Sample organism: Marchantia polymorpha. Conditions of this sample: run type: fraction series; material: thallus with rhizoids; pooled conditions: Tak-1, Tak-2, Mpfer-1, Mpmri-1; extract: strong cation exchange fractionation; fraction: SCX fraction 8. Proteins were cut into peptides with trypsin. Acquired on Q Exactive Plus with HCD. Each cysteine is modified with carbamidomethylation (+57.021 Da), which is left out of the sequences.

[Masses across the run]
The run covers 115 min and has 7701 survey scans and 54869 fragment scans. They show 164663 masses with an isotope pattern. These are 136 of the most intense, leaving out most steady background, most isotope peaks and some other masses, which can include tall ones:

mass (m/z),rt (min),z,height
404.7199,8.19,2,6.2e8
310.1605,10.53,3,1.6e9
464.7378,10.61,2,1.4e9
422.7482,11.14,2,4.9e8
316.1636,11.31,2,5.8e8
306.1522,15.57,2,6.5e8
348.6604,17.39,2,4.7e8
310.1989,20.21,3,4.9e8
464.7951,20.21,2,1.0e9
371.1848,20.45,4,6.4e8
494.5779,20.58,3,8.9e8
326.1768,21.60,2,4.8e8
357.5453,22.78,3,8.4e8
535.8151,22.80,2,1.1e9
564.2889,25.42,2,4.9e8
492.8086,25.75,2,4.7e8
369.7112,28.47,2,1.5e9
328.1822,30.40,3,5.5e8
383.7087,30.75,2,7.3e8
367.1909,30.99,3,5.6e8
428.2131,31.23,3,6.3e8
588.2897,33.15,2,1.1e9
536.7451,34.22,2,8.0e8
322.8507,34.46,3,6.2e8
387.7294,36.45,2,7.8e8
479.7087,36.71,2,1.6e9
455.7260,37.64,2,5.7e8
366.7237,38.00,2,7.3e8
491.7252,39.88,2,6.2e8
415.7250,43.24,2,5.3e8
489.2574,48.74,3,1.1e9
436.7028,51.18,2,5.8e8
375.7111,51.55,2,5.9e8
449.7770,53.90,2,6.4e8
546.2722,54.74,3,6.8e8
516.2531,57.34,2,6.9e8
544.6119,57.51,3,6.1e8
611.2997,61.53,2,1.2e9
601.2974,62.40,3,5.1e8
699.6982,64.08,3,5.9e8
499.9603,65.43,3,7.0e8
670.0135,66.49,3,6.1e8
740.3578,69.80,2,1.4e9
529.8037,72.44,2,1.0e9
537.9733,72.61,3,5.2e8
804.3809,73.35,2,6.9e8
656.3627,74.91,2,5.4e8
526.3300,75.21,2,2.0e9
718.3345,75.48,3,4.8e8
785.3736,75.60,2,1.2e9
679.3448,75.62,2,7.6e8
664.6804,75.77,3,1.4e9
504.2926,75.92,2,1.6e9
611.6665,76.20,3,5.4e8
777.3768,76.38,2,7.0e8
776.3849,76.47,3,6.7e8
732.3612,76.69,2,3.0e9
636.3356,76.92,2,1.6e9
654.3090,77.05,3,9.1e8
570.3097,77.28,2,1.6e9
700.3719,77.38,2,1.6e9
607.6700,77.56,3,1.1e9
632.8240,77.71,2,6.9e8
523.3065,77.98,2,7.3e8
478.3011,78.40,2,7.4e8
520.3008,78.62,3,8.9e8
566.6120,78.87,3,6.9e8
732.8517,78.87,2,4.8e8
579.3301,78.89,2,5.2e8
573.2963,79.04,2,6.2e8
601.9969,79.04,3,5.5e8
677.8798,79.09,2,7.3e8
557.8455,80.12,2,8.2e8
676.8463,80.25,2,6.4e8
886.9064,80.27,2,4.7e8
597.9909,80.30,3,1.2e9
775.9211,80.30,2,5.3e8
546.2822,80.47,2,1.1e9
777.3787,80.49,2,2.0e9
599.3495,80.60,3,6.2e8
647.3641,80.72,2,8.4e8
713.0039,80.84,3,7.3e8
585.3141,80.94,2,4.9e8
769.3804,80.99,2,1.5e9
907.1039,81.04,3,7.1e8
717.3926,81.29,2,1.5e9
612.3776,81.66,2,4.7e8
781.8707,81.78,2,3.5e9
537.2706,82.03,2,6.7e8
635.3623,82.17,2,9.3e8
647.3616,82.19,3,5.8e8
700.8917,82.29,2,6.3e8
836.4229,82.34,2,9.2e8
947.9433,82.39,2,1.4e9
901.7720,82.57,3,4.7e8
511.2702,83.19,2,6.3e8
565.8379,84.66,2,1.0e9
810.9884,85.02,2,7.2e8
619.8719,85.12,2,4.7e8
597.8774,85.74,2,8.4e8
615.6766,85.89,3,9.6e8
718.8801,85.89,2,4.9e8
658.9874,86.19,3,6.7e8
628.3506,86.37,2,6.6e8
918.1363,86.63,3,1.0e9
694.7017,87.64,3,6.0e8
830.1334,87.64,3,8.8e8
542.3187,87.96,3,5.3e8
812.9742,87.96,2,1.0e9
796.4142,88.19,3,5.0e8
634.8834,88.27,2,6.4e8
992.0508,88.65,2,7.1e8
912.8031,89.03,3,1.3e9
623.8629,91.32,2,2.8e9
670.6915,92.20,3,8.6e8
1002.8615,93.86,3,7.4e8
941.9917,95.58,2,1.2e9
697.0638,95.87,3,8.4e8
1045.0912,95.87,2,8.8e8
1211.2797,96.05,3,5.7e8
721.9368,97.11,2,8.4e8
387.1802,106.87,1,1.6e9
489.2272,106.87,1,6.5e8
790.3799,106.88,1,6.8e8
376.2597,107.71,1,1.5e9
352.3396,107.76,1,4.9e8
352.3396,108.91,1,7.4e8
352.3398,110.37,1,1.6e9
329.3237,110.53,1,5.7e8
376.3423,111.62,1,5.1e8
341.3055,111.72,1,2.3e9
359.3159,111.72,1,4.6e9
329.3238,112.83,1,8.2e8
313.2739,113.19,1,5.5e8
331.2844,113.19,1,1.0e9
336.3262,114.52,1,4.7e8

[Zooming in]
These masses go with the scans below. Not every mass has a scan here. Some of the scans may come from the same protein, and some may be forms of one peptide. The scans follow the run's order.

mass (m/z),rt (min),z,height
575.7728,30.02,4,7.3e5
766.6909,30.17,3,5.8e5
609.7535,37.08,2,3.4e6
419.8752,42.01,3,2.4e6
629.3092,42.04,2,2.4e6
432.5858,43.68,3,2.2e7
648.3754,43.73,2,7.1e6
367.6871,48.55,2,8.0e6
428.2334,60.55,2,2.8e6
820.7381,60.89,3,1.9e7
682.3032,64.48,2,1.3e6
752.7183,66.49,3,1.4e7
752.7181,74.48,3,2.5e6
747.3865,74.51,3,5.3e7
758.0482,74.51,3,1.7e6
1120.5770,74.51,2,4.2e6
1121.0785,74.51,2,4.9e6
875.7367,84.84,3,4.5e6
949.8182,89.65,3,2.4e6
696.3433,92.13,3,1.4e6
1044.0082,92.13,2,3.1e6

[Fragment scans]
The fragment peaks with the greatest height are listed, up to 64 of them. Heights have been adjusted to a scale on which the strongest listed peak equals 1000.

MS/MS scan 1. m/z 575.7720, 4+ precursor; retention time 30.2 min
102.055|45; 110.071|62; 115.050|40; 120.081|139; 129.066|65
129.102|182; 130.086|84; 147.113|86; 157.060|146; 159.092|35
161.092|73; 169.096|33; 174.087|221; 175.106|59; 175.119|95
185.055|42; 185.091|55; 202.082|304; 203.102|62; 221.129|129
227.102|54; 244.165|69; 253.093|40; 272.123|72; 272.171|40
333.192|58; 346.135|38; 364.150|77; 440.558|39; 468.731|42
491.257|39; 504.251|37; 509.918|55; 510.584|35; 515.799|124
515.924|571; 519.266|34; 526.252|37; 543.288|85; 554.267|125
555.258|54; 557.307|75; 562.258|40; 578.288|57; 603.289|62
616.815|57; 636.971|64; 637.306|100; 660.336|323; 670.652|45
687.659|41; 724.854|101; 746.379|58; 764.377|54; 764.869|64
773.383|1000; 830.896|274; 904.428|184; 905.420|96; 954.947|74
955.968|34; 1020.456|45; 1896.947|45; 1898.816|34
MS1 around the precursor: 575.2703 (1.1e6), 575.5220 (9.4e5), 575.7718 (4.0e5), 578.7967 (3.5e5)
Peptide call: NSSTTFDPESSDRKPASGSATR picked at isotope +2 [0.99]
Source protein: sucrose-phosphate phosphatase (AXG93_1865s1050, A0A176WG73)
Explained peaks:
102.055 → immonium E
120.081 → immonium F
169.096 → internal PA
174.087 → a2
175.106 → internal TT-CO
175.119 → y1
185.055 → b2-NH3
185.091 → internal TT-H2O
202.082 → b2
203.102 → internal TT
227.102 → internal PE
364.150 → internal TFD
440.558 → y13(3+)
491.257 → y5
515.924 → y15(3+)
554.267 → y16(3+)
578.288 → y6
603.289 → y17(3+)
616.815 → y12(2+)
636.971 → y18(3+)
637.306 → y18(3+) iso1
660.336 → y13(2+)
670.652 → y19(3+)
724.854 → y14(2+)
746.379 → y8
764.377 → y15-H2O(2+)
764.869 → y15-NH3(2+)
773.383 → y15(2+)
830.896 → y16(2+)
904.428 → y17(2+)
954.947 → y18(2+)

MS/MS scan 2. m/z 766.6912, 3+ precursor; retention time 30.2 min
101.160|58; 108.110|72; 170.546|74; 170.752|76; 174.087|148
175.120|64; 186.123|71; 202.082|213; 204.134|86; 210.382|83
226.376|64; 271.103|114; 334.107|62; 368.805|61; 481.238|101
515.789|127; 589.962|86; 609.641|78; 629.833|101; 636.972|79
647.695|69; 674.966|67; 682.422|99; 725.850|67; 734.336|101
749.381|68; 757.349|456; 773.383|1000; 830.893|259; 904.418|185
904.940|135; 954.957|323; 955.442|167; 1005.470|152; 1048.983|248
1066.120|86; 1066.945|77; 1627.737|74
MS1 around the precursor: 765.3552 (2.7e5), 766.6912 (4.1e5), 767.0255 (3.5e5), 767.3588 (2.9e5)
Peptide call: NSSTTFDPESSDRKPASGSATR [0.90]
Source protein: sucrose-phosphate phosphatase (AXG93_1865s1050, A0A176WG73)
Explained peaks:
174.087 → a2
175.120 → y1
202.082 → b2
271.103 → b3-H2O
515.789 → y10(2+)
773.383 → y15(2+)
830.893 → y16(2+)
904.418 → b17(2+)
954.957 → y18(2+)
1005.470 → y19(2+)
1048.983 → y20(2+)

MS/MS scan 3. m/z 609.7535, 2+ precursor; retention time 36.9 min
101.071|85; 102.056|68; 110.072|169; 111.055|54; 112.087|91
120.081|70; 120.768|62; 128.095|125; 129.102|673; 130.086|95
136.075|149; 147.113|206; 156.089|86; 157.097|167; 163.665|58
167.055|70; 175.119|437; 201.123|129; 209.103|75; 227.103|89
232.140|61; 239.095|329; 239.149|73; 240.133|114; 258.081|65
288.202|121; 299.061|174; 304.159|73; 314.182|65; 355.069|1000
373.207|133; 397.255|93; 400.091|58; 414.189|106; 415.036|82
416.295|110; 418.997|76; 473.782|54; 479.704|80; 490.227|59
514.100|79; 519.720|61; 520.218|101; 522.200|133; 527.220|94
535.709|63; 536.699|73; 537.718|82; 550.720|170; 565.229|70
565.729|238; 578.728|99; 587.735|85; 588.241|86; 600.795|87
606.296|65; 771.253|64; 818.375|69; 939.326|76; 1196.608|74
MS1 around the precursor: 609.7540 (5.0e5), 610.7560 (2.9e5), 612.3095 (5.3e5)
Peptide call: unknown

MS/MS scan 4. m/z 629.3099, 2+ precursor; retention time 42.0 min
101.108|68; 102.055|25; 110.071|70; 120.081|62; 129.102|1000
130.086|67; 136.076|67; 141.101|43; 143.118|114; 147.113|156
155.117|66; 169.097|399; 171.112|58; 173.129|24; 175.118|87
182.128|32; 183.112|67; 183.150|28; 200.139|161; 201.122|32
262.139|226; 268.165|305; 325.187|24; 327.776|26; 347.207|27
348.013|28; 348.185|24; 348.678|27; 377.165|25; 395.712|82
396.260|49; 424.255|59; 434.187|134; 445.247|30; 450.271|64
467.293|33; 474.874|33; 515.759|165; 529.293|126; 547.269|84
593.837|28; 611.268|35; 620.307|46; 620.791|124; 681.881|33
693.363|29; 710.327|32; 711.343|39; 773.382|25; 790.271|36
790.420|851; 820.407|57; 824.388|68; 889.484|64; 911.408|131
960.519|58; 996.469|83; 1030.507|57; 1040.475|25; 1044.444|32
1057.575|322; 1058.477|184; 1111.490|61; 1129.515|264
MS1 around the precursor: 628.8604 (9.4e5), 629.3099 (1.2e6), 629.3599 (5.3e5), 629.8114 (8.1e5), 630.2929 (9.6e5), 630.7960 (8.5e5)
Peptide call: KAFSNYLGDDK [0.99]
Source protein: S-formylglutathione hydrolase (Mp_4g23730, A0AAF6BD28)
Explained peaks:
101.108 → a1
120.081 → immonium F
129.102 → y1-H2O
130.086 → y1-NH3
136.076 → immonium Y
147.113 → y1
182.128 → b2-H2O
183.112 → b2-NH3
200.139 → b2
262.139 → y2
347.207 → b3
377.165 → y3
434.187 → y4
547.269 → y5
620.307 → prec-H2O(2+)
620.791 → prec-NH3(2+)
710.327 → y6
711.343 → b6
911.408 → y8
996.469 → b9
1040.475 → y9-H2O
1058.477 → y9
1129.515 → y10

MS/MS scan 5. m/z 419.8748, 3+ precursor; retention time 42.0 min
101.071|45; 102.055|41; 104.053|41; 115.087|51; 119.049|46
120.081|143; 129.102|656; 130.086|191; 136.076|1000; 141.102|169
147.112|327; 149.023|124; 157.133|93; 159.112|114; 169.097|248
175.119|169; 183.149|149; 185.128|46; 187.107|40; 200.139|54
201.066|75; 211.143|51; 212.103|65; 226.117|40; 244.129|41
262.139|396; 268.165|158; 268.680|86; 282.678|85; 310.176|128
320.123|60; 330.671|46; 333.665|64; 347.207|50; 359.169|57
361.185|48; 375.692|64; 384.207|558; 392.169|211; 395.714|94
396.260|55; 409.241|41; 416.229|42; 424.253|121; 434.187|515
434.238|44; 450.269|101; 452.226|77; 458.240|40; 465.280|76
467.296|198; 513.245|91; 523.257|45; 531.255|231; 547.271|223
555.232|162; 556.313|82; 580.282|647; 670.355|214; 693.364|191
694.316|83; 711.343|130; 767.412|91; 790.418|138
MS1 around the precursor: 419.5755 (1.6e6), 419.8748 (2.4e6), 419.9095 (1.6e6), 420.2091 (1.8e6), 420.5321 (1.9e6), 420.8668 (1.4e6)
The same neutral mass as scan 4, in a different charge state and at about the same time. The peaks in common include scan 4's b2, b3, b6, y1, y2, y4 and y5.
Peptide call: KAFSNYLGDDK [0.99]
Source protein: S-formylglutathione hydrolase (Mp_4g23730, A0AAF6BD28)
Explained peaks:
120.081 → immonium F
129.102 → y1-H2O
130.086 → y1-NH3
136.076 → immonium Y
147.112 → y1
200.139 → b2
244.129 → y2-H2O
262.139 → y2
347.207 → b3
416.229 → b4-H2O
434.187 → y4
434.238 → b4
531.255 → b5-NH3
547.271 → y5
694.316 → b6-NH3
711.343 → b6
Apparently also in the isolation window: AKPAVPLGANYR (3+), giving y1 175.119, y3 452.226, b5 467.296, y4 523.257, y5 580.282, y6 693.364, y7 790.418

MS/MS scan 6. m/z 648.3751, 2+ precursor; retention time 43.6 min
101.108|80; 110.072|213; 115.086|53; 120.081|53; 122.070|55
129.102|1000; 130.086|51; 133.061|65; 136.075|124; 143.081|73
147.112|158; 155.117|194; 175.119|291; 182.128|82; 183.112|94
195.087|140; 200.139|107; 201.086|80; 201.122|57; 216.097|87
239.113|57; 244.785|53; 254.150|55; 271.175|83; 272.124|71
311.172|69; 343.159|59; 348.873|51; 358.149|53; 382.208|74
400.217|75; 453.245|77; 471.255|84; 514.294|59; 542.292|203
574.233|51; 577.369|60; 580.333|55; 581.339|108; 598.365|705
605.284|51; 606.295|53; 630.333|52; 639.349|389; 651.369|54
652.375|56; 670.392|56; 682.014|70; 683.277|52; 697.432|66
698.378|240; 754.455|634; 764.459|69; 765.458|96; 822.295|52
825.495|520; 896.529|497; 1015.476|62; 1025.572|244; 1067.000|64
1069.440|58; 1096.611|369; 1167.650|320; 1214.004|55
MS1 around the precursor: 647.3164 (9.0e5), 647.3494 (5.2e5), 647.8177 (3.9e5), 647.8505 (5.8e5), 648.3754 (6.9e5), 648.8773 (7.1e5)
Peptide call: KAAEAAGVPVNLR [0.99]
Source protein: S-formylglutathione hydrolase (Mp_4g23730, A0AAF6BD28)
Explained peaks:
101.108 → a1
115.086 → internal AA-CO
143.081 → internal AA
175.119 → y1
182.128 → b2-H2O
183.112 → b2-NH3
200.139 → b2
201.086 → internal AE
254.150 → b3-NH3
271.175 → b3
272.124 → internal AAE
311.172 → internal PVN
343.159 → internal AAEA
382.208 → b4-H2O
400.217 → b4
453.245 → b5-H2O
471.255 → b5
514.294 → a6
542.292 → b6
581.339 → y5-NH3
598.365 → y5
697.432 → y6
698.378 → b8
754.455 → y7
825.495 → y8
896.529 → y9
1025.572 → y10
1096.611 → y11
1167.650 → y12

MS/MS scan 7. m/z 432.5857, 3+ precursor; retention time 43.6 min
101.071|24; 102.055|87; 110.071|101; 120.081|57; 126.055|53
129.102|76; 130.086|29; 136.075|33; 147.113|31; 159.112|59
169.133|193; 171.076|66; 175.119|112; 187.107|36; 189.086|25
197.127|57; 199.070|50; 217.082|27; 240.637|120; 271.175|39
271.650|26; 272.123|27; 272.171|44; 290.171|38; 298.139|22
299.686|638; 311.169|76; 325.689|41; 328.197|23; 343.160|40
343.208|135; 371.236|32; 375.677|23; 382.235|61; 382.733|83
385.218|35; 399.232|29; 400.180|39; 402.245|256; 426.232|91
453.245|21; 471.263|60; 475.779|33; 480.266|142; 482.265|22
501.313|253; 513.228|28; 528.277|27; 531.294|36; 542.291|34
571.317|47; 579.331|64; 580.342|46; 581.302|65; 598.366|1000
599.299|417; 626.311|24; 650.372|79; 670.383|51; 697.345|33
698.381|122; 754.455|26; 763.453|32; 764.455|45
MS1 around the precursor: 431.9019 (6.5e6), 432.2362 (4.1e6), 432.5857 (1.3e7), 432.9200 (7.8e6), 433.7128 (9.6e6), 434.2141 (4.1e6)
The same neutral mass as scan 6, at another charge and at about the same time. Shared peaks include scan 6's b3, b6, b8, y1, y5 and y7.
Peptide call: KAAEAAGVPVNLR [0.99]
Source protein: S-formylglutathione hydrolase (Mp_4g23730, A0AAF6BD28)
Explained peaks:
102.055 → immonium E
169.133 → internal VP-CO
175.119 → y1
197.127 → internal VP
271.175 → b3
271.650 → b6(2+)
272.123 → internal AAE
299.686 → y5(2+)
311.169 → internal PVN
343.160 → internal AAEA
385.218 → y3-NH3
402.245 → y3
453.245 → b5-H2O
501.313 → y4
542.291 → b6
581.302 → b7-H2O
598.366 → y5
670.383 → a8
698.381 → b8
754.455 → y7

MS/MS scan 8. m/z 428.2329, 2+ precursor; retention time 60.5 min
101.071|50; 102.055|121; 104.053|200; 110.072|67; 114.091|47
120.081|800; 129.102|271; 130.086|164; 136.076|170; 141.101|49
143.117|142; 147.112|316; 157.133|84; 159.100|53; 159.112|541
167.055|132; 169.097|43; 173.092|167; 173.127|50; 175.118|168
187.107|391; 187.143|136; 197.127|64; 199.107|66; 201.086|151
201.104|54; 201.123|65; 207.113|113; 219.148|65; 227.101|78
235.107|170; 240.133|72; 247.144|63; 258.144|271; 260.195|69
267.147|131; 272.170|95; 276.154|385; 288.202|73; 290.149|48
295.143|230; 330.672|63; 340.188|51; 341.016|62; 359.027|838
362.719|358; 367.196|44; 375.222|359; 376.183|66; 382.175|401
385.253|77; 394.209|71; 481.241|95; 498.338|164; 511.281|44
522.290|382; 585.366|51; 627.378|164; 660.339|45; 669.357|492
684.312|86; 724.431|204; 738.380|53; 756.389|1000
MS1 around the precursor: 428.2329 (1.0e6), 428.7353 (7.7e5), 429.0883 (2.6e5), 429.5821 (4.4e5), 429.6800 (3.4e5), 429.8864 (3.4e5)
Peptide call: VSFFVEK [0.99]
Source protein: sucrose-phosphate phosphatase (AXG93_1865s1050, A0A176WG73)
Explained peaks:
102.055 → immonium E
120.081 → immonium F
129.102 → y1-H2O
130.086 → y1-NH3
147.112 → y1
159.112 → a2
169.097 → b2-H2O
187.107 → b2
207.113 → internal SF-CO
219.148 → internal FV-CO
235.107 → internal SF
247.144 → internal FV
258.144 → y2-H2O
267.147 → internal FF-CO
276.154 → y2
295.143 → internal FF
375.222 → y3
376.183 → internal FVE
382.175 → internal SFF
394.209 → internal FFV
481.241 → b4
522.290 → y4
669.357 → y5
738.380 → y6-H2O
756.389 → y6

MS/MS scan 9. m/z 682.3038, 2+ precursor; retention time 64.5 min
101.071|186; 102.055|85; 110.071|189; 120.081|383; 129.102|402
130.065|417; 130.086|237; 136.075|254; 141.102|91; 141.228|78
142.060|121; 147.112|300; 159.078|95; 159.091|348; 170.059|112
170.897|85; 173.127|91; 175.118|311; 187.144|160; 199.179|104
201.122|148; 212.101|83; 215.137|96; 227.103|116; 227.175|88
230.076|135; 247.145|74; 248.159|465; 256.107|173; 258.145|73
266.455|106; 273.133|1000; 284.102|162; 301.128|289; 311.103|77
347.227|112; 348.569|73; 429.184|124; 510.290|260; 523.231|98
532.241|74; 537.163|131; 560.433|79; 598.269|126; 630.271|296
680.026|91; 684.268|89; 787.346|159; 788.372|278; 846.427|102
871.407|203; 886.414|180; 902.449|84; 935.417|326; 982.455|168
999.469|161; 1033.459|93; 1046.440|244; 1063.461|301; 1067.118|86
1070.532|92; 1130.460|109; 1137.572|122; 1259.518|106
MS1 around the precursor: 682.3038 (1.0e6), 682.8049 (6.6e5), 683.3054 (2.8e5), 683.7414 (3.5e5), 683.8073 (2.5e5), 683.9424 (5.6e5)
Peptide call: NWQM(ox)YDYVTK [0.99]
Source protein: S-formylglutathione hydrolase (Mp_4g23730, A0AAF6BD28)
Explained peaks:
101.071 → immonium Q
129.102 → y1-H2O
130.086 → y1-NH3
136.075 → immonium Y
147.112 → y1
159.091 → immonium W
173.127 → internal VT-CO
201.122 → internal VT
248.159 → y2
273.133 → a2
284.102 → b2-NH3
301.128 → b2
311.103 → internal M(ox)Y
347.227 → y3
429.184 → b3
510.290 → y4
523.231 → y8-H2O(2+)
532.241 → y8(2+)
788.372 → y6
935.417 → y7
999.469 → y8-CH4SO
1046.440 → y8-NH3
1063.461 → y8

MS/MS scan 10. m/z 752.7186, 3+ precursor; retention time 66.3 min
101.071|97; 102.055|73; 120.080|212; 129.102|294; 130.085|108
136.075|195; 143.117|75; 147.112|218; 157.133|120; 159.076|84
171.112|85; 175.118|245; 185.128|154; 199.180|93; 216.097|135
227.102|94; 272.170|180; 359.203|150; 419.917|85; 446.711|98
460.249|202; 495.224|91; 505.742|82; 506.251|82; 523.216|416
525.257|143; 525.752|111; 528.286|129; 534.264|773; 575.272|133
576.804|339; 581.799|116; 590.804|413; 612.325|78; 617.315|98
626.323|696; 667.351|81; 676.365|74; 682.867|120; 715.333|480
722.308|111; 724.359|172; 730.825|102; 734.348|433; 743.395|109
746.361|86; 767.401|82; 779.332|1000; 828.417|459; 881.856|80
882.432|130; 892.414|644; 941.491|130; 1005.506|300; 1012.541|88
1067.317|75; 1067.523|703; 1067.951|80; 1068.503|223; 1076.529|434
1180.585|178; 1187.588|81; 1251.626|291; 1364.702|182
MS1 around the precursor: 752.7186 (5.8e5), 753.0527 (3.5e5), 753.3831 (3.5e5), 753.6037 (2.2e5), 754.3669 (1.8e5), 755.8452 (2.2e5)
Peptide call: SGVQRPAADQGIAIIGM(ox)DTSPR [0.99]
Source protein: S-formylglutathione hydrolase (Mp_4g23730, A0AAF6BD28)
Explained peaks:
101.071 → immonium Q
143.117 → internal GI-CO
157.133 → internal IA-CO
171.112 → internal GI
175.118 → y1
185.128 → internal IA
272.170 → y2
359.203 → y3
446.711 → y8(2+)
460.249 → y4
505.742 → b10(2+)
525.257 → b11-H2O(2+)
525.752 → b11-NH3(2+)
528.286 → b5
534.264 → b11(2+)
575.272 → y5
581.799 → b12-H2O(2+)
590.804 → b12(2+)
617.315 → b13-H2O(2+)
626.323 → b13(2+)
682.867 → b14(2+)
715.333 → y7-CH4SO
722.308 → y6
767.401 → b8
779.332 → y7
828.417 → y8-CH4SO
882.432 → b9
892.414 → y8
1005.506 → y9
1012.541 → y10-CH4SO
1067.523 → b11
1076.529 → y10
1180.585 → b12
1251.626 → b13
1364.702 → b14

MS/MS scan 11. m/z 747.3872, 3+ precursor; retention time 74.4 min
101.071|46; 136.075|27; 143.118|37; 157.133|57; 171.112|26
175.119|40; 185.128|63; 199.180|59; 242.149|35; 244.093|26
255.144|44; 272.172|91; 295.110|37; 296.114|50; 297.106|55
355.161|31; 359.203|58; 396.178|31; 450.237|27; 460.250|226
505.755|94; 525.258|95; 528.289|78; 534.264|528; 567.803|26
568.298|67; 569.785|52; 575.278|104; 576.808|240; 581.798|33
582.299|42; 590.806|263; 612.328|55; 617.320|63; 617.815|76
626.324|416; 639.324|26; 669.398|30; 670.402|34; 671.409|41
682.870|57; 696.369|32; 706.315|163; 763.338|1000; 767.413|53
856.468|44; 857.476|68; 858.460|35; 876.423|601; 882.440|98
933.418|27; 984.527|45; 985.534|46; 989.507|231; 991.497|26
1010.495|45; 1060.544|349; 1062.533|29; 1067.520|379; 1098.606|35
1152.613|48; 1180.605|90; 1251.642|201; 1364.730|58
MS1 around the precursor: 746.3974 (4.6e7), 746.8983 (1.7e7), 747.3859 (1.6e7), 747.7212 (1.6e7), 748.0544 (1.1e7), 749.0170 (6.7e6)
Relative to scan 10, the neutral mass is about 15.99 Da lighter. Recurring here: that scan's b13(2+), b14, b14(2+), y1, y2, y3, y4 and y5. Moved by the same mass: that scan's y6 to 706.315, y7 to 763.338, y8 to 876.423, y9 to 989.507, y10 to 1060.544.
Peptide call: SGVQRPAADQGIAIIGMDTSPR [0.99]
Source protein: S-formylglutathione hydrolase (Mp_4g23730, A0AAF6BD28)
Explained peaks:
101.071 → immonium Q
143.118 → internal GI-CO
157.133 → internal IA-CO
171.112 → internal GI
175.119 → y1
185.128 → internal IA
242.149 → internal GIA
244.093 → internal DQ
255.144 → y2-NH3
272.172 → y2
355.161 → b4-NH3
359.203 → y3
460.250 → y4
505.755 → b10(2+)
525.258 → b11-H2O(2+)
528.289 → b5
534.264 → b11(2+)
575.278 → y5
581.798 → b12-H2O(2+)
582.299 → b12-H2O(2+) iso1
590.806 → b12(2+)
617.320 → b13-H2O(2+)
617.815 → b13-NH3(2+)
626.324 → b13(2+)
682.870 → b14(2+)
706.315 → y6
763.338 → y7
767.413 → b8
876.423 → y8
882.440 → b9
989.507 → y9
1010.495 → b10
1060.544 → y10
1067.520 → b11
1152.613 → a12
1180.605 → b12
1251.642 → b13
1364.730 → b14

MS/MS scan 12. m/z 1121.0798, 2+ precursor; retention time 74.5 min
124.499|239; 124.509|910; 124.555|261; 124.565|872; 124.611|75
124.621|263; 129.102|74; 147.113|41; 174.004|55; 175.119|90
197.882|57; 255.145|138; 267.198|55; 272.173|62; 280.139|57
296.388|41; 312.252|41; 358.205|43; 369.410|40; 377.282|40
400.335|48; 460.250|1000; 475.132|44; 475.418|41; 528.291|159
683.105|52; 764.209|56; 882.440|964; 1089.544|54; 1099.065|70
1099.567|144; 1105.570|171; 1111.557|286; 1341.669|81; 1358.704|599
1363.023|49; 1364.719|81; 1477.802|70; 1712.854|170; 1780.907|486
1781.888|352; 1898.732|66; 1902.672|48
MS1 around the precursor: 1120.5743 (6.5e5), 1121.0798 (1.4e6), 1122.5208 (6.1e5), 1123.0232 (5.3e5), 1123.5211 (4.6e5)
Peptide call: SGVQRPAADQGIAIIGMDTSPR picked at isotope +1 [0.90]
Source protein: S-formylglutathione hydrolase (Mp_4g23730, A0AAF6BD28)
Explained peaks:
175.119 → y1
255.145 → y2-NH3
272.173 → y2
460.250 → y4
528.291 → b5
882.440 → b9
1111.557 → prec-H2O(2+)
1341.669 → y13-NH3
1358.704 → y13
1364.719 → b14
1477.802 → b15
1712.854 → y17
1780.907 → b18

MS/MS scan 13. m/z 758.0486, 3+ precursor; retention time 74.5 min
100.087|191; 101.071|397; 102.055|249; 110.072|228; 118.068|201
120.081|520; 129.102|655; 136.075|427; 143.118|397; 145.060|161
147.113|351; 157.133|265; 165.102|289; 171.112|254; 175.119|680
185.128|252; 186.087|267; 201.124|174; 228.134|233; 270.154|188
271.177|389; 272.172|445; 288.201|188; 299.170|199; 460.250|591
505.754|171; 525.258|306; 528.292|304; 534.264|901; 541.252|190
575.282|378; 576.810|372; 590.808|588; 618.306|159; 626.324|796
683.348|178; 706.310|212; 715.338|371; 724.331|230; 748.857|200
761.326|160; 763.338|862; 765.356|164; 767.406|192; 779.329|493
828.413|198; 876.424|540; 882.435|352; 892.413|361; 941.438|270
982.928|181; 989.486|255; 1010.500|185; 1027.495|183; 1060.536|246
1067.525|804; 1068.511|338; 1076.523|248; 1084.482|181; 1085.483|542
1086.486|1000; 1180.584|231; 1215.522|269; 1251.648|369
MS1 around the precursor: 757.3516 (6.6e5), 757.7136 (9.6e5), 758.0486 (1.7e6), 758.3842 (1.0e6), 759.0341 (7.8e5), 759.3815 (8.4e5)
Peptide call: no peptide assigned

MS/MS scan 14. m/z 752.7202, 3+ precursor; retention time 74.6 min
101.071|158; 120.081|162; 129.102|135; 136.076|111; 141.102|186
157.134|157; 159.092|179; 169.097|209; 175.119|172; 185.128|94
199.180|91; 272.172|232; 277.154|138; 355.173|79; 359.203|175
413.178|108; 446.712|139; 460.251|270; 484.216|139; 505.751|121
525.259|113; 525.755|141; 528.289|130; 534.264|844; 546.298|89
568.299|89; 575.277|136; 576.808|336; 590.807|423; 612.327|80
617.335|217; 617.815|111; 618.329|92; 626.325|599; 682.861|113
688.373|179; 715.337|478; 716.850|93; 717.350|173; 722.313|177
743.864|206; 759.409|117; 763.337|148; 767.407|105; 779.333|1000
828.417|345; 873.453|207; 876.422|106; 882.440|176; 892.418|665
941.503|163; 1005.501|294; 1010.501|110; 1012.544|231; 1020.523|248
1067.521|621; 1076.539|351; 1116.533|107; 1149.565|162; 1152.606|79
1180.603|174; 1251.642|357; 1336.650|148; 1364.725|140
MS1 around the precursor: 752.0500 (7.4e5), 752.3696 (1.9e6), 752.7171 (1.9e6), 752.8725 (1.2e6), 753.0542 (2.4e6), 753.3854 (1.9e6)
The same precursor as scan 10, but 8 min later. Shared peaks include that scan's y4, y5, y6, y7, y8, y8(2+), y9 and y10.
Peptide call: SGVQRPAADQGIAIIGM(ox)DTSPR [0.99]
Source protein: S-formylglutathione hydrolase (Mp_4g23730, A0AAF6BD28)
Explained peaks:
101.071 → immonium Q
141.102 → internal PA-CO
157.134 → internal IA-CO
169.097 → internal PA
175.119 → y1
185.128 → internal IA
272.172 → y2
359.203 → y3
446.712 → y8(2+)
460.251 → y4
505.751 → b10(2+)
525.259 → b11-H2O(2+)
525.755 → b11-NH3(2+)
528.289 → b5
534.264 → b11(2+)
575.277 → y5
590.807 → b12(2+)
617.815 → b13-NH3(2+)
626.325 → b13(2+)
682.861 → b14(2+)
715.337 → y7-CH4SO
722.313 → y6
759.409 → b16-NH3(2+)
767.407 → b8
779.333 → y7
828.417 → y8-CH4SO
882.440 → b9
892.418 → y8
941.503 → y9-CH4SO
1005.501 → y9
1010.501 → b10
1012.544 → y10-CH4SO
1067.521 → b11
1076.539 → y10
1152.606 → a12
1180.603 → b12
1251.642 → b13
1364.725 → b14

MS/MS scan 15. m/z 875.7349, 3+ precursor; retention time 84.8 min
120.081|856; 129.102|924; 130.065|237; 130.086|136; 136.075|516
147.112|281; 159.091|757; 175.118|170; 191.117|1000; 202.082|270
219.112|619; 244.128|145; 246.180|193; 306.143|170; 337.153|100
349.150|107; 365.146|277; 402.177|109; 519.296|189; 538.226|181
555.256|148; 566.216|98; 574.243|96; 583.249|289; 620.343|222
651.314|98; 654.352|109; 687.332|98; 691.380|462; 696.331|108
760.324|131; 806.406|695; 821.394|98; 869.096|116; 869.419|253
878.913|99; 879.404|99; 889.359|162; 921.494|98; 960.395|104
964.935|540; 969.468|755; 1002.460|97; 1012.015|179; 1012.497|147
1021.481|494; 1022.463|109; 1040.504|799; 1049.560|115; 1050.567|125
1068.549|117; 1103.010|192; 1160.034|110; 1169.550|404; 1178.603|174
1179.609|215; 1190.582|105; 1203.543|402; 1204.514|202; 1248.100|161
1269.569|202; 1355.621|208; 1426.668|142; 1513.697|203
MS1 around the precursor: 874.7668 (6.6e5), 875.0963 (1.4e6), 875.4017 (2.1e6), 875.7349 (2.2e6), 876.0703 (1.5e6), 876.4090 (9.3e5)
Peptide call: AFSNYLGDDKSAWEAYDATCLVK picked at isotope +1 [0.99]
Source protein: S-formylglutathione hydrolase (Mp_4g23730, A0AAF6BD28)
Explained peaks:
120.081 → immonium F
129.102 → y1-H2O
130.086 → y1-NH3
136.075 → immonium Y
147.112 → y1
159.091 → immonium W
191.117 → a2
202.082 → internal SN
219.112 → b2
244.128 → internal DK
246.180 → y2
306.143 → b3
349.150 → internal FSN
365.146 → internal SNY
402.177 → b4-H2O
519.296 → y4
555.256 → a5
583.249 → b5
620.343 → y5
691.380 → y6
696.331 → b6
806.406 → y7
821.394 → y14(2+)
878.913 → y15(2+)
964.935 → y17(2+)
969.468 → y8
1021.481 → y18(2+)
1040.504 → y9
1103.010 → y19(2+)
1160.034 → y20(2+)
1169.550 → y10
1203.543 → y21(2+)
1269.569 → b12
1355.621 → y11
1426.668 → y12
1513.697 → y13

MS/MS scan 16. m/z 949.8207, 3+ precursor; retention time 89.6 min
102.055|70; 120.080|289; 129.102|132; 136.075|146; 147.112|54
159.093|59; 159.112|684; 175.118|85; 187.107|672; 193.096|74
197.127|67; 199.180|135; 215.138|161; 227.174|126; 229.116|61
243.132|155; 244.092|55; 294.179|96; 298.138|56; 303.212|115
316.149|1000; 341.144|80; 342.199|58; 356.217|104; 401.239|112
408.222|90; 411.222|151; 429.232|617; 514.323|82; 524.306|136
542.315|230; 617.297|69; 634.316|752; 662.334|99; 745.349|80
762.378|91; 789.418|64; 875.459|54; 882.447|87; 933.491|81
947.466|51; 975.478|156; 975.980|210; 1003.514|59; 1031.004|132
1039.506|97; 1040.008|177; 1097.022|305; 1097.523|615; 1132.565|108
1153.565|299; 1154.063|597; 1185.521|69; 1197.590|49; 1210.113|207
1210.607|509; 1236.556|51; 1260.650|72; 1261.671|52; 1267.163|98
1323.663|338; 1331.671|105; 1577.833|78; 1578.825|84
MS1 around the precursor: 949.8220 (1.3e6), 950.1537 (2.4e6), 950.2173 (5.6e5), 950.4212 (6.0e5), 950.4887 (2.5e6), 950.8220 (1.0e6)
Peptide call: SVEILIDQGEADGFLKEQLQPENFK [0.99]
Source protein: S-formylglutathione hydrolase (Mp_4g23730, A0AAF6BD28)
Explained peaks:
102.055 → immonium E
120.080 → immonium F
129.102 → y1-H2O
147.112 → y1
159.112 → a2
187.107 → b2
199.180 → internal IL-CO
215.138 → internal EI-CO
227.174 → internal IL
229.116 → internal VE
243.132 → internal EI
244.092 → internal DQ
294.179 → y2
298.138 → b3-H2O
316.149 → b3
341.144 → internal PEN
342.199 → internal VEI
356.217 → internal EIL
401.239 → a4
408.222 → y3
411.222 → b4-H2O
429.232 → b4
514.323 → a5
524.306 → b5-H2O
542.315 → b5
634.316 → y5
745.349 → y6-NH3
762.378 → y6
789.418 → y13(2+)
875.459 → y7
882.447 → y15(2+)
975.478 → y17(2+)
975.980 → y17(2+) iso1
1003.514 → y8
1031.004 → y18-NH3(2+)
1039.506 → y18(2+)
1040.008 → y18(2+) iso1
1097.022 → y19(2+)
1097.523 → y19(2+) iso1
1132.565 → y9
1153.565 → y20(2+)
1154.063 → y20(2+) iso1
1210.113 → y21(2+)
1210.607 → y21(2+) iso1
1260.650 → y10
1577.833 → y13
1578.825 → y13 iso1

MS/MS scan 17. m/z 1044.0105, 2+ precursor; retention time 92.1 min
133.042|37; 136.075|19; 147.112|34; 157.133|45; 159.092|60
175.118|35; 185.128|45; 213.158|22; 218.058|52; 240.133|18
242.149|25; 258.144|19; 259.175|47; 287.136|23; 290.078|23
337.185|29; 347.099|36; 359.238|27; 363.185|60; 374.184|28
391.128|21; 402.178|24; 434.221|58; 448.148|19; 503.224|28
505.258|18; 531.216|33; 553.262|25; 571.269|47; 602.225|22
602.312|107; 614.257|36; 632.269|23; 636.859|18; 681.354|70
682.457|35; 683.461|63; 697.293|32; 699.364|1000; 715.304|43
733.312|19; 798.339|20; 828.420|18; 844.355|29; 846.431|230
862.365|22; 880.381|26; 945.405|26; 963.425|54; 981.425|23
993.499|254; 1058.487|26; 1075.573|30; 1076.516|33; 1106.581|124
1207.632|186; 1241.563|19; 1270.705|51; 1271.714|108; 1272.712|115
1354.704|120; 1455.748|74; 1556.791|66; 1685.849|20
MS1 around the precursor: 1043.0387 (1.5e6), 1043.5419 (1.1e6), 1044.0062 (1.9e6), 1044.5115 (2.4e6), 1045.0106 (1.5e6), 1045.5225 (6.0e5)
Peptide call: ALGCETTFTIFFPPAASEK [0.99]
Source protein: S-formylglutathione hydrolase (Mp_4g23730, A0AAF6BD28)
Explained peaks:
133.042 → immonium C(cam)
147.112 → y1
157.133 → a2
185.128 → b2
218.058 → internal GC
240.133 → internal PAA
242.149 → b3
258.144 → y2-H2O
290.078 → internal CE
337.185 → internal PPAA
347.099 → internal GCE
363.185 → y3
374.184 → a4
391.128 → internal CET
402.178 → b4
434.221 → y4
448.148 → internal GCET
503.224 → a5
505.258 → y5
531.216 → b5
553.262 → internal PPAASE
602.312 → y6
614.257 → b6-H2O
632.269 → b6
681.354 → y7-H2O
699.364 → y7
715.304 → b7-H2O
733.312 → b7
828.420 → y8-H2O
846.431 → y8
862.365 → b8-H2O
880.381 → b8
963.425 → b9-H2O
981.425 → b9
993.499 → y9
1076.516 → b10-H2O
1106.581 → y10
1207.632 → y11
1354.704 → y12
1455.748 → y13
1556.791 → y14
1685.849 → y15

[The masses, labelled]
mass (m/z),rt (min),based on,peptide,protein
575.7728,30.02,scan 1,NSSTTFDPESSDRKPASGSATR picked at isotope +2,sucrose-phosphate phosphatase (A0A176WG73)
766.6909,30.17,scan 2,NSSTTFDPESSDRKPASGSATR,sucrose-phosphate phosphatase (A0A176WG73)
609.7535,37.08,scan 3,unlabelled,-
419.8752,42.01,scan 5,KAFSNYLGDDK,S-formylglutathione hydrolase (A0AAF6BD28)
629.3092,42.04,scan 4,KAFSNYLGDDK,S-formylglutathione hydrolase (A0AAF6BD28)
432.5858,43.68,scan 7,KAAEAAGVPVNLR,S-formylglutathione hydrolase (A0AAF6BD28)
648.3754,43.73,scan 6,KAAEAAGVPVNLR,S-formylglutathione hydrolase (A0AAF6BD28)
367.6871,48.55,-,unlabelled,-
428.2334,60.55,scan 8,VSFFVEK,sucrose-phosphate phosphatase (A0A176WG73)
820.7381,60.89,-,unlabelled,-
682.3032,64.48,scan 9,NWQM(ox)YDYVTK,S-formylglutathione hydrolase (A0AAF6BD28)
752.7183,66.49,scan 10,SGVQRPAADQGIAIIGM(ox)DTSPR,S-formylglutathione hydrolase (A0AAF6BD28)
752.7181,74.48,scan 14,SGVQRPAADQGIAIIGM(ox)DTSPR,S-formylglutathione hydrolase (A0AAF6BD28)
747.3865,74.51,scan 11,SGVQRPAADQGIAIIGMDTSPR,S-formylglutathione hydrolase (A0AAF6BD28)
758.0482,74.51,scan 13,unlabelled,-
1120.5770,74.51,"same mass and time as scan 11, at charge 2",SGVQRPAADQGIAIIGMDTSPR,S-formylglutathione hydrolase (A0AAF6BD28)
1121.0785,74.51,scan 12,SGVQRPAADQGIAIIGMDTSPR picked at isotope +1,S-formylglutathione hydrolase (A0AAF6BD28)
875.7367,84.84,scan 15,AFSNYLGDDKSAWEAYDATCLVK picked at isotope +1,S-formylglutathione hydrolase (A0AAF6BD28)
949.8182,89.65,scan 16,SVEILIDQGEADGFLKEQLQPENFK,S-formylglutathione hydrolase (A0AAF6BD28)
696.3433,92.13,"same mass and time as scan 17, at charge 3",ALGCETTFTIFFPPAASEK,S-formylglutathione hydrolase (A0AAF6BD28)
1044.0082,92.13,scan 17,ALGCETTFTIFFPPAASEK,S-formylglutathione hydrolase (A0AAF6BD28)

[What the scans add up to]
- Scans 1, 2 and 8: 2 peptides of sucrose-phosphate phosphatase (AXG93_1865s1050, A0A176WG73). These scans cover residues 230-236 and 372-393 of its 552 residues.
- Scans 4, 5, 6, 7, 9, 10, 11, 12, 14, 15, 16 and 17: 7 peptides of S-formylglutathione hydrolase (Mp_4g23730, A0AAF6BD28). These scans cover residues 26-44, 66-87, 117-126, 187-210 and 217-254 of its 283 residues.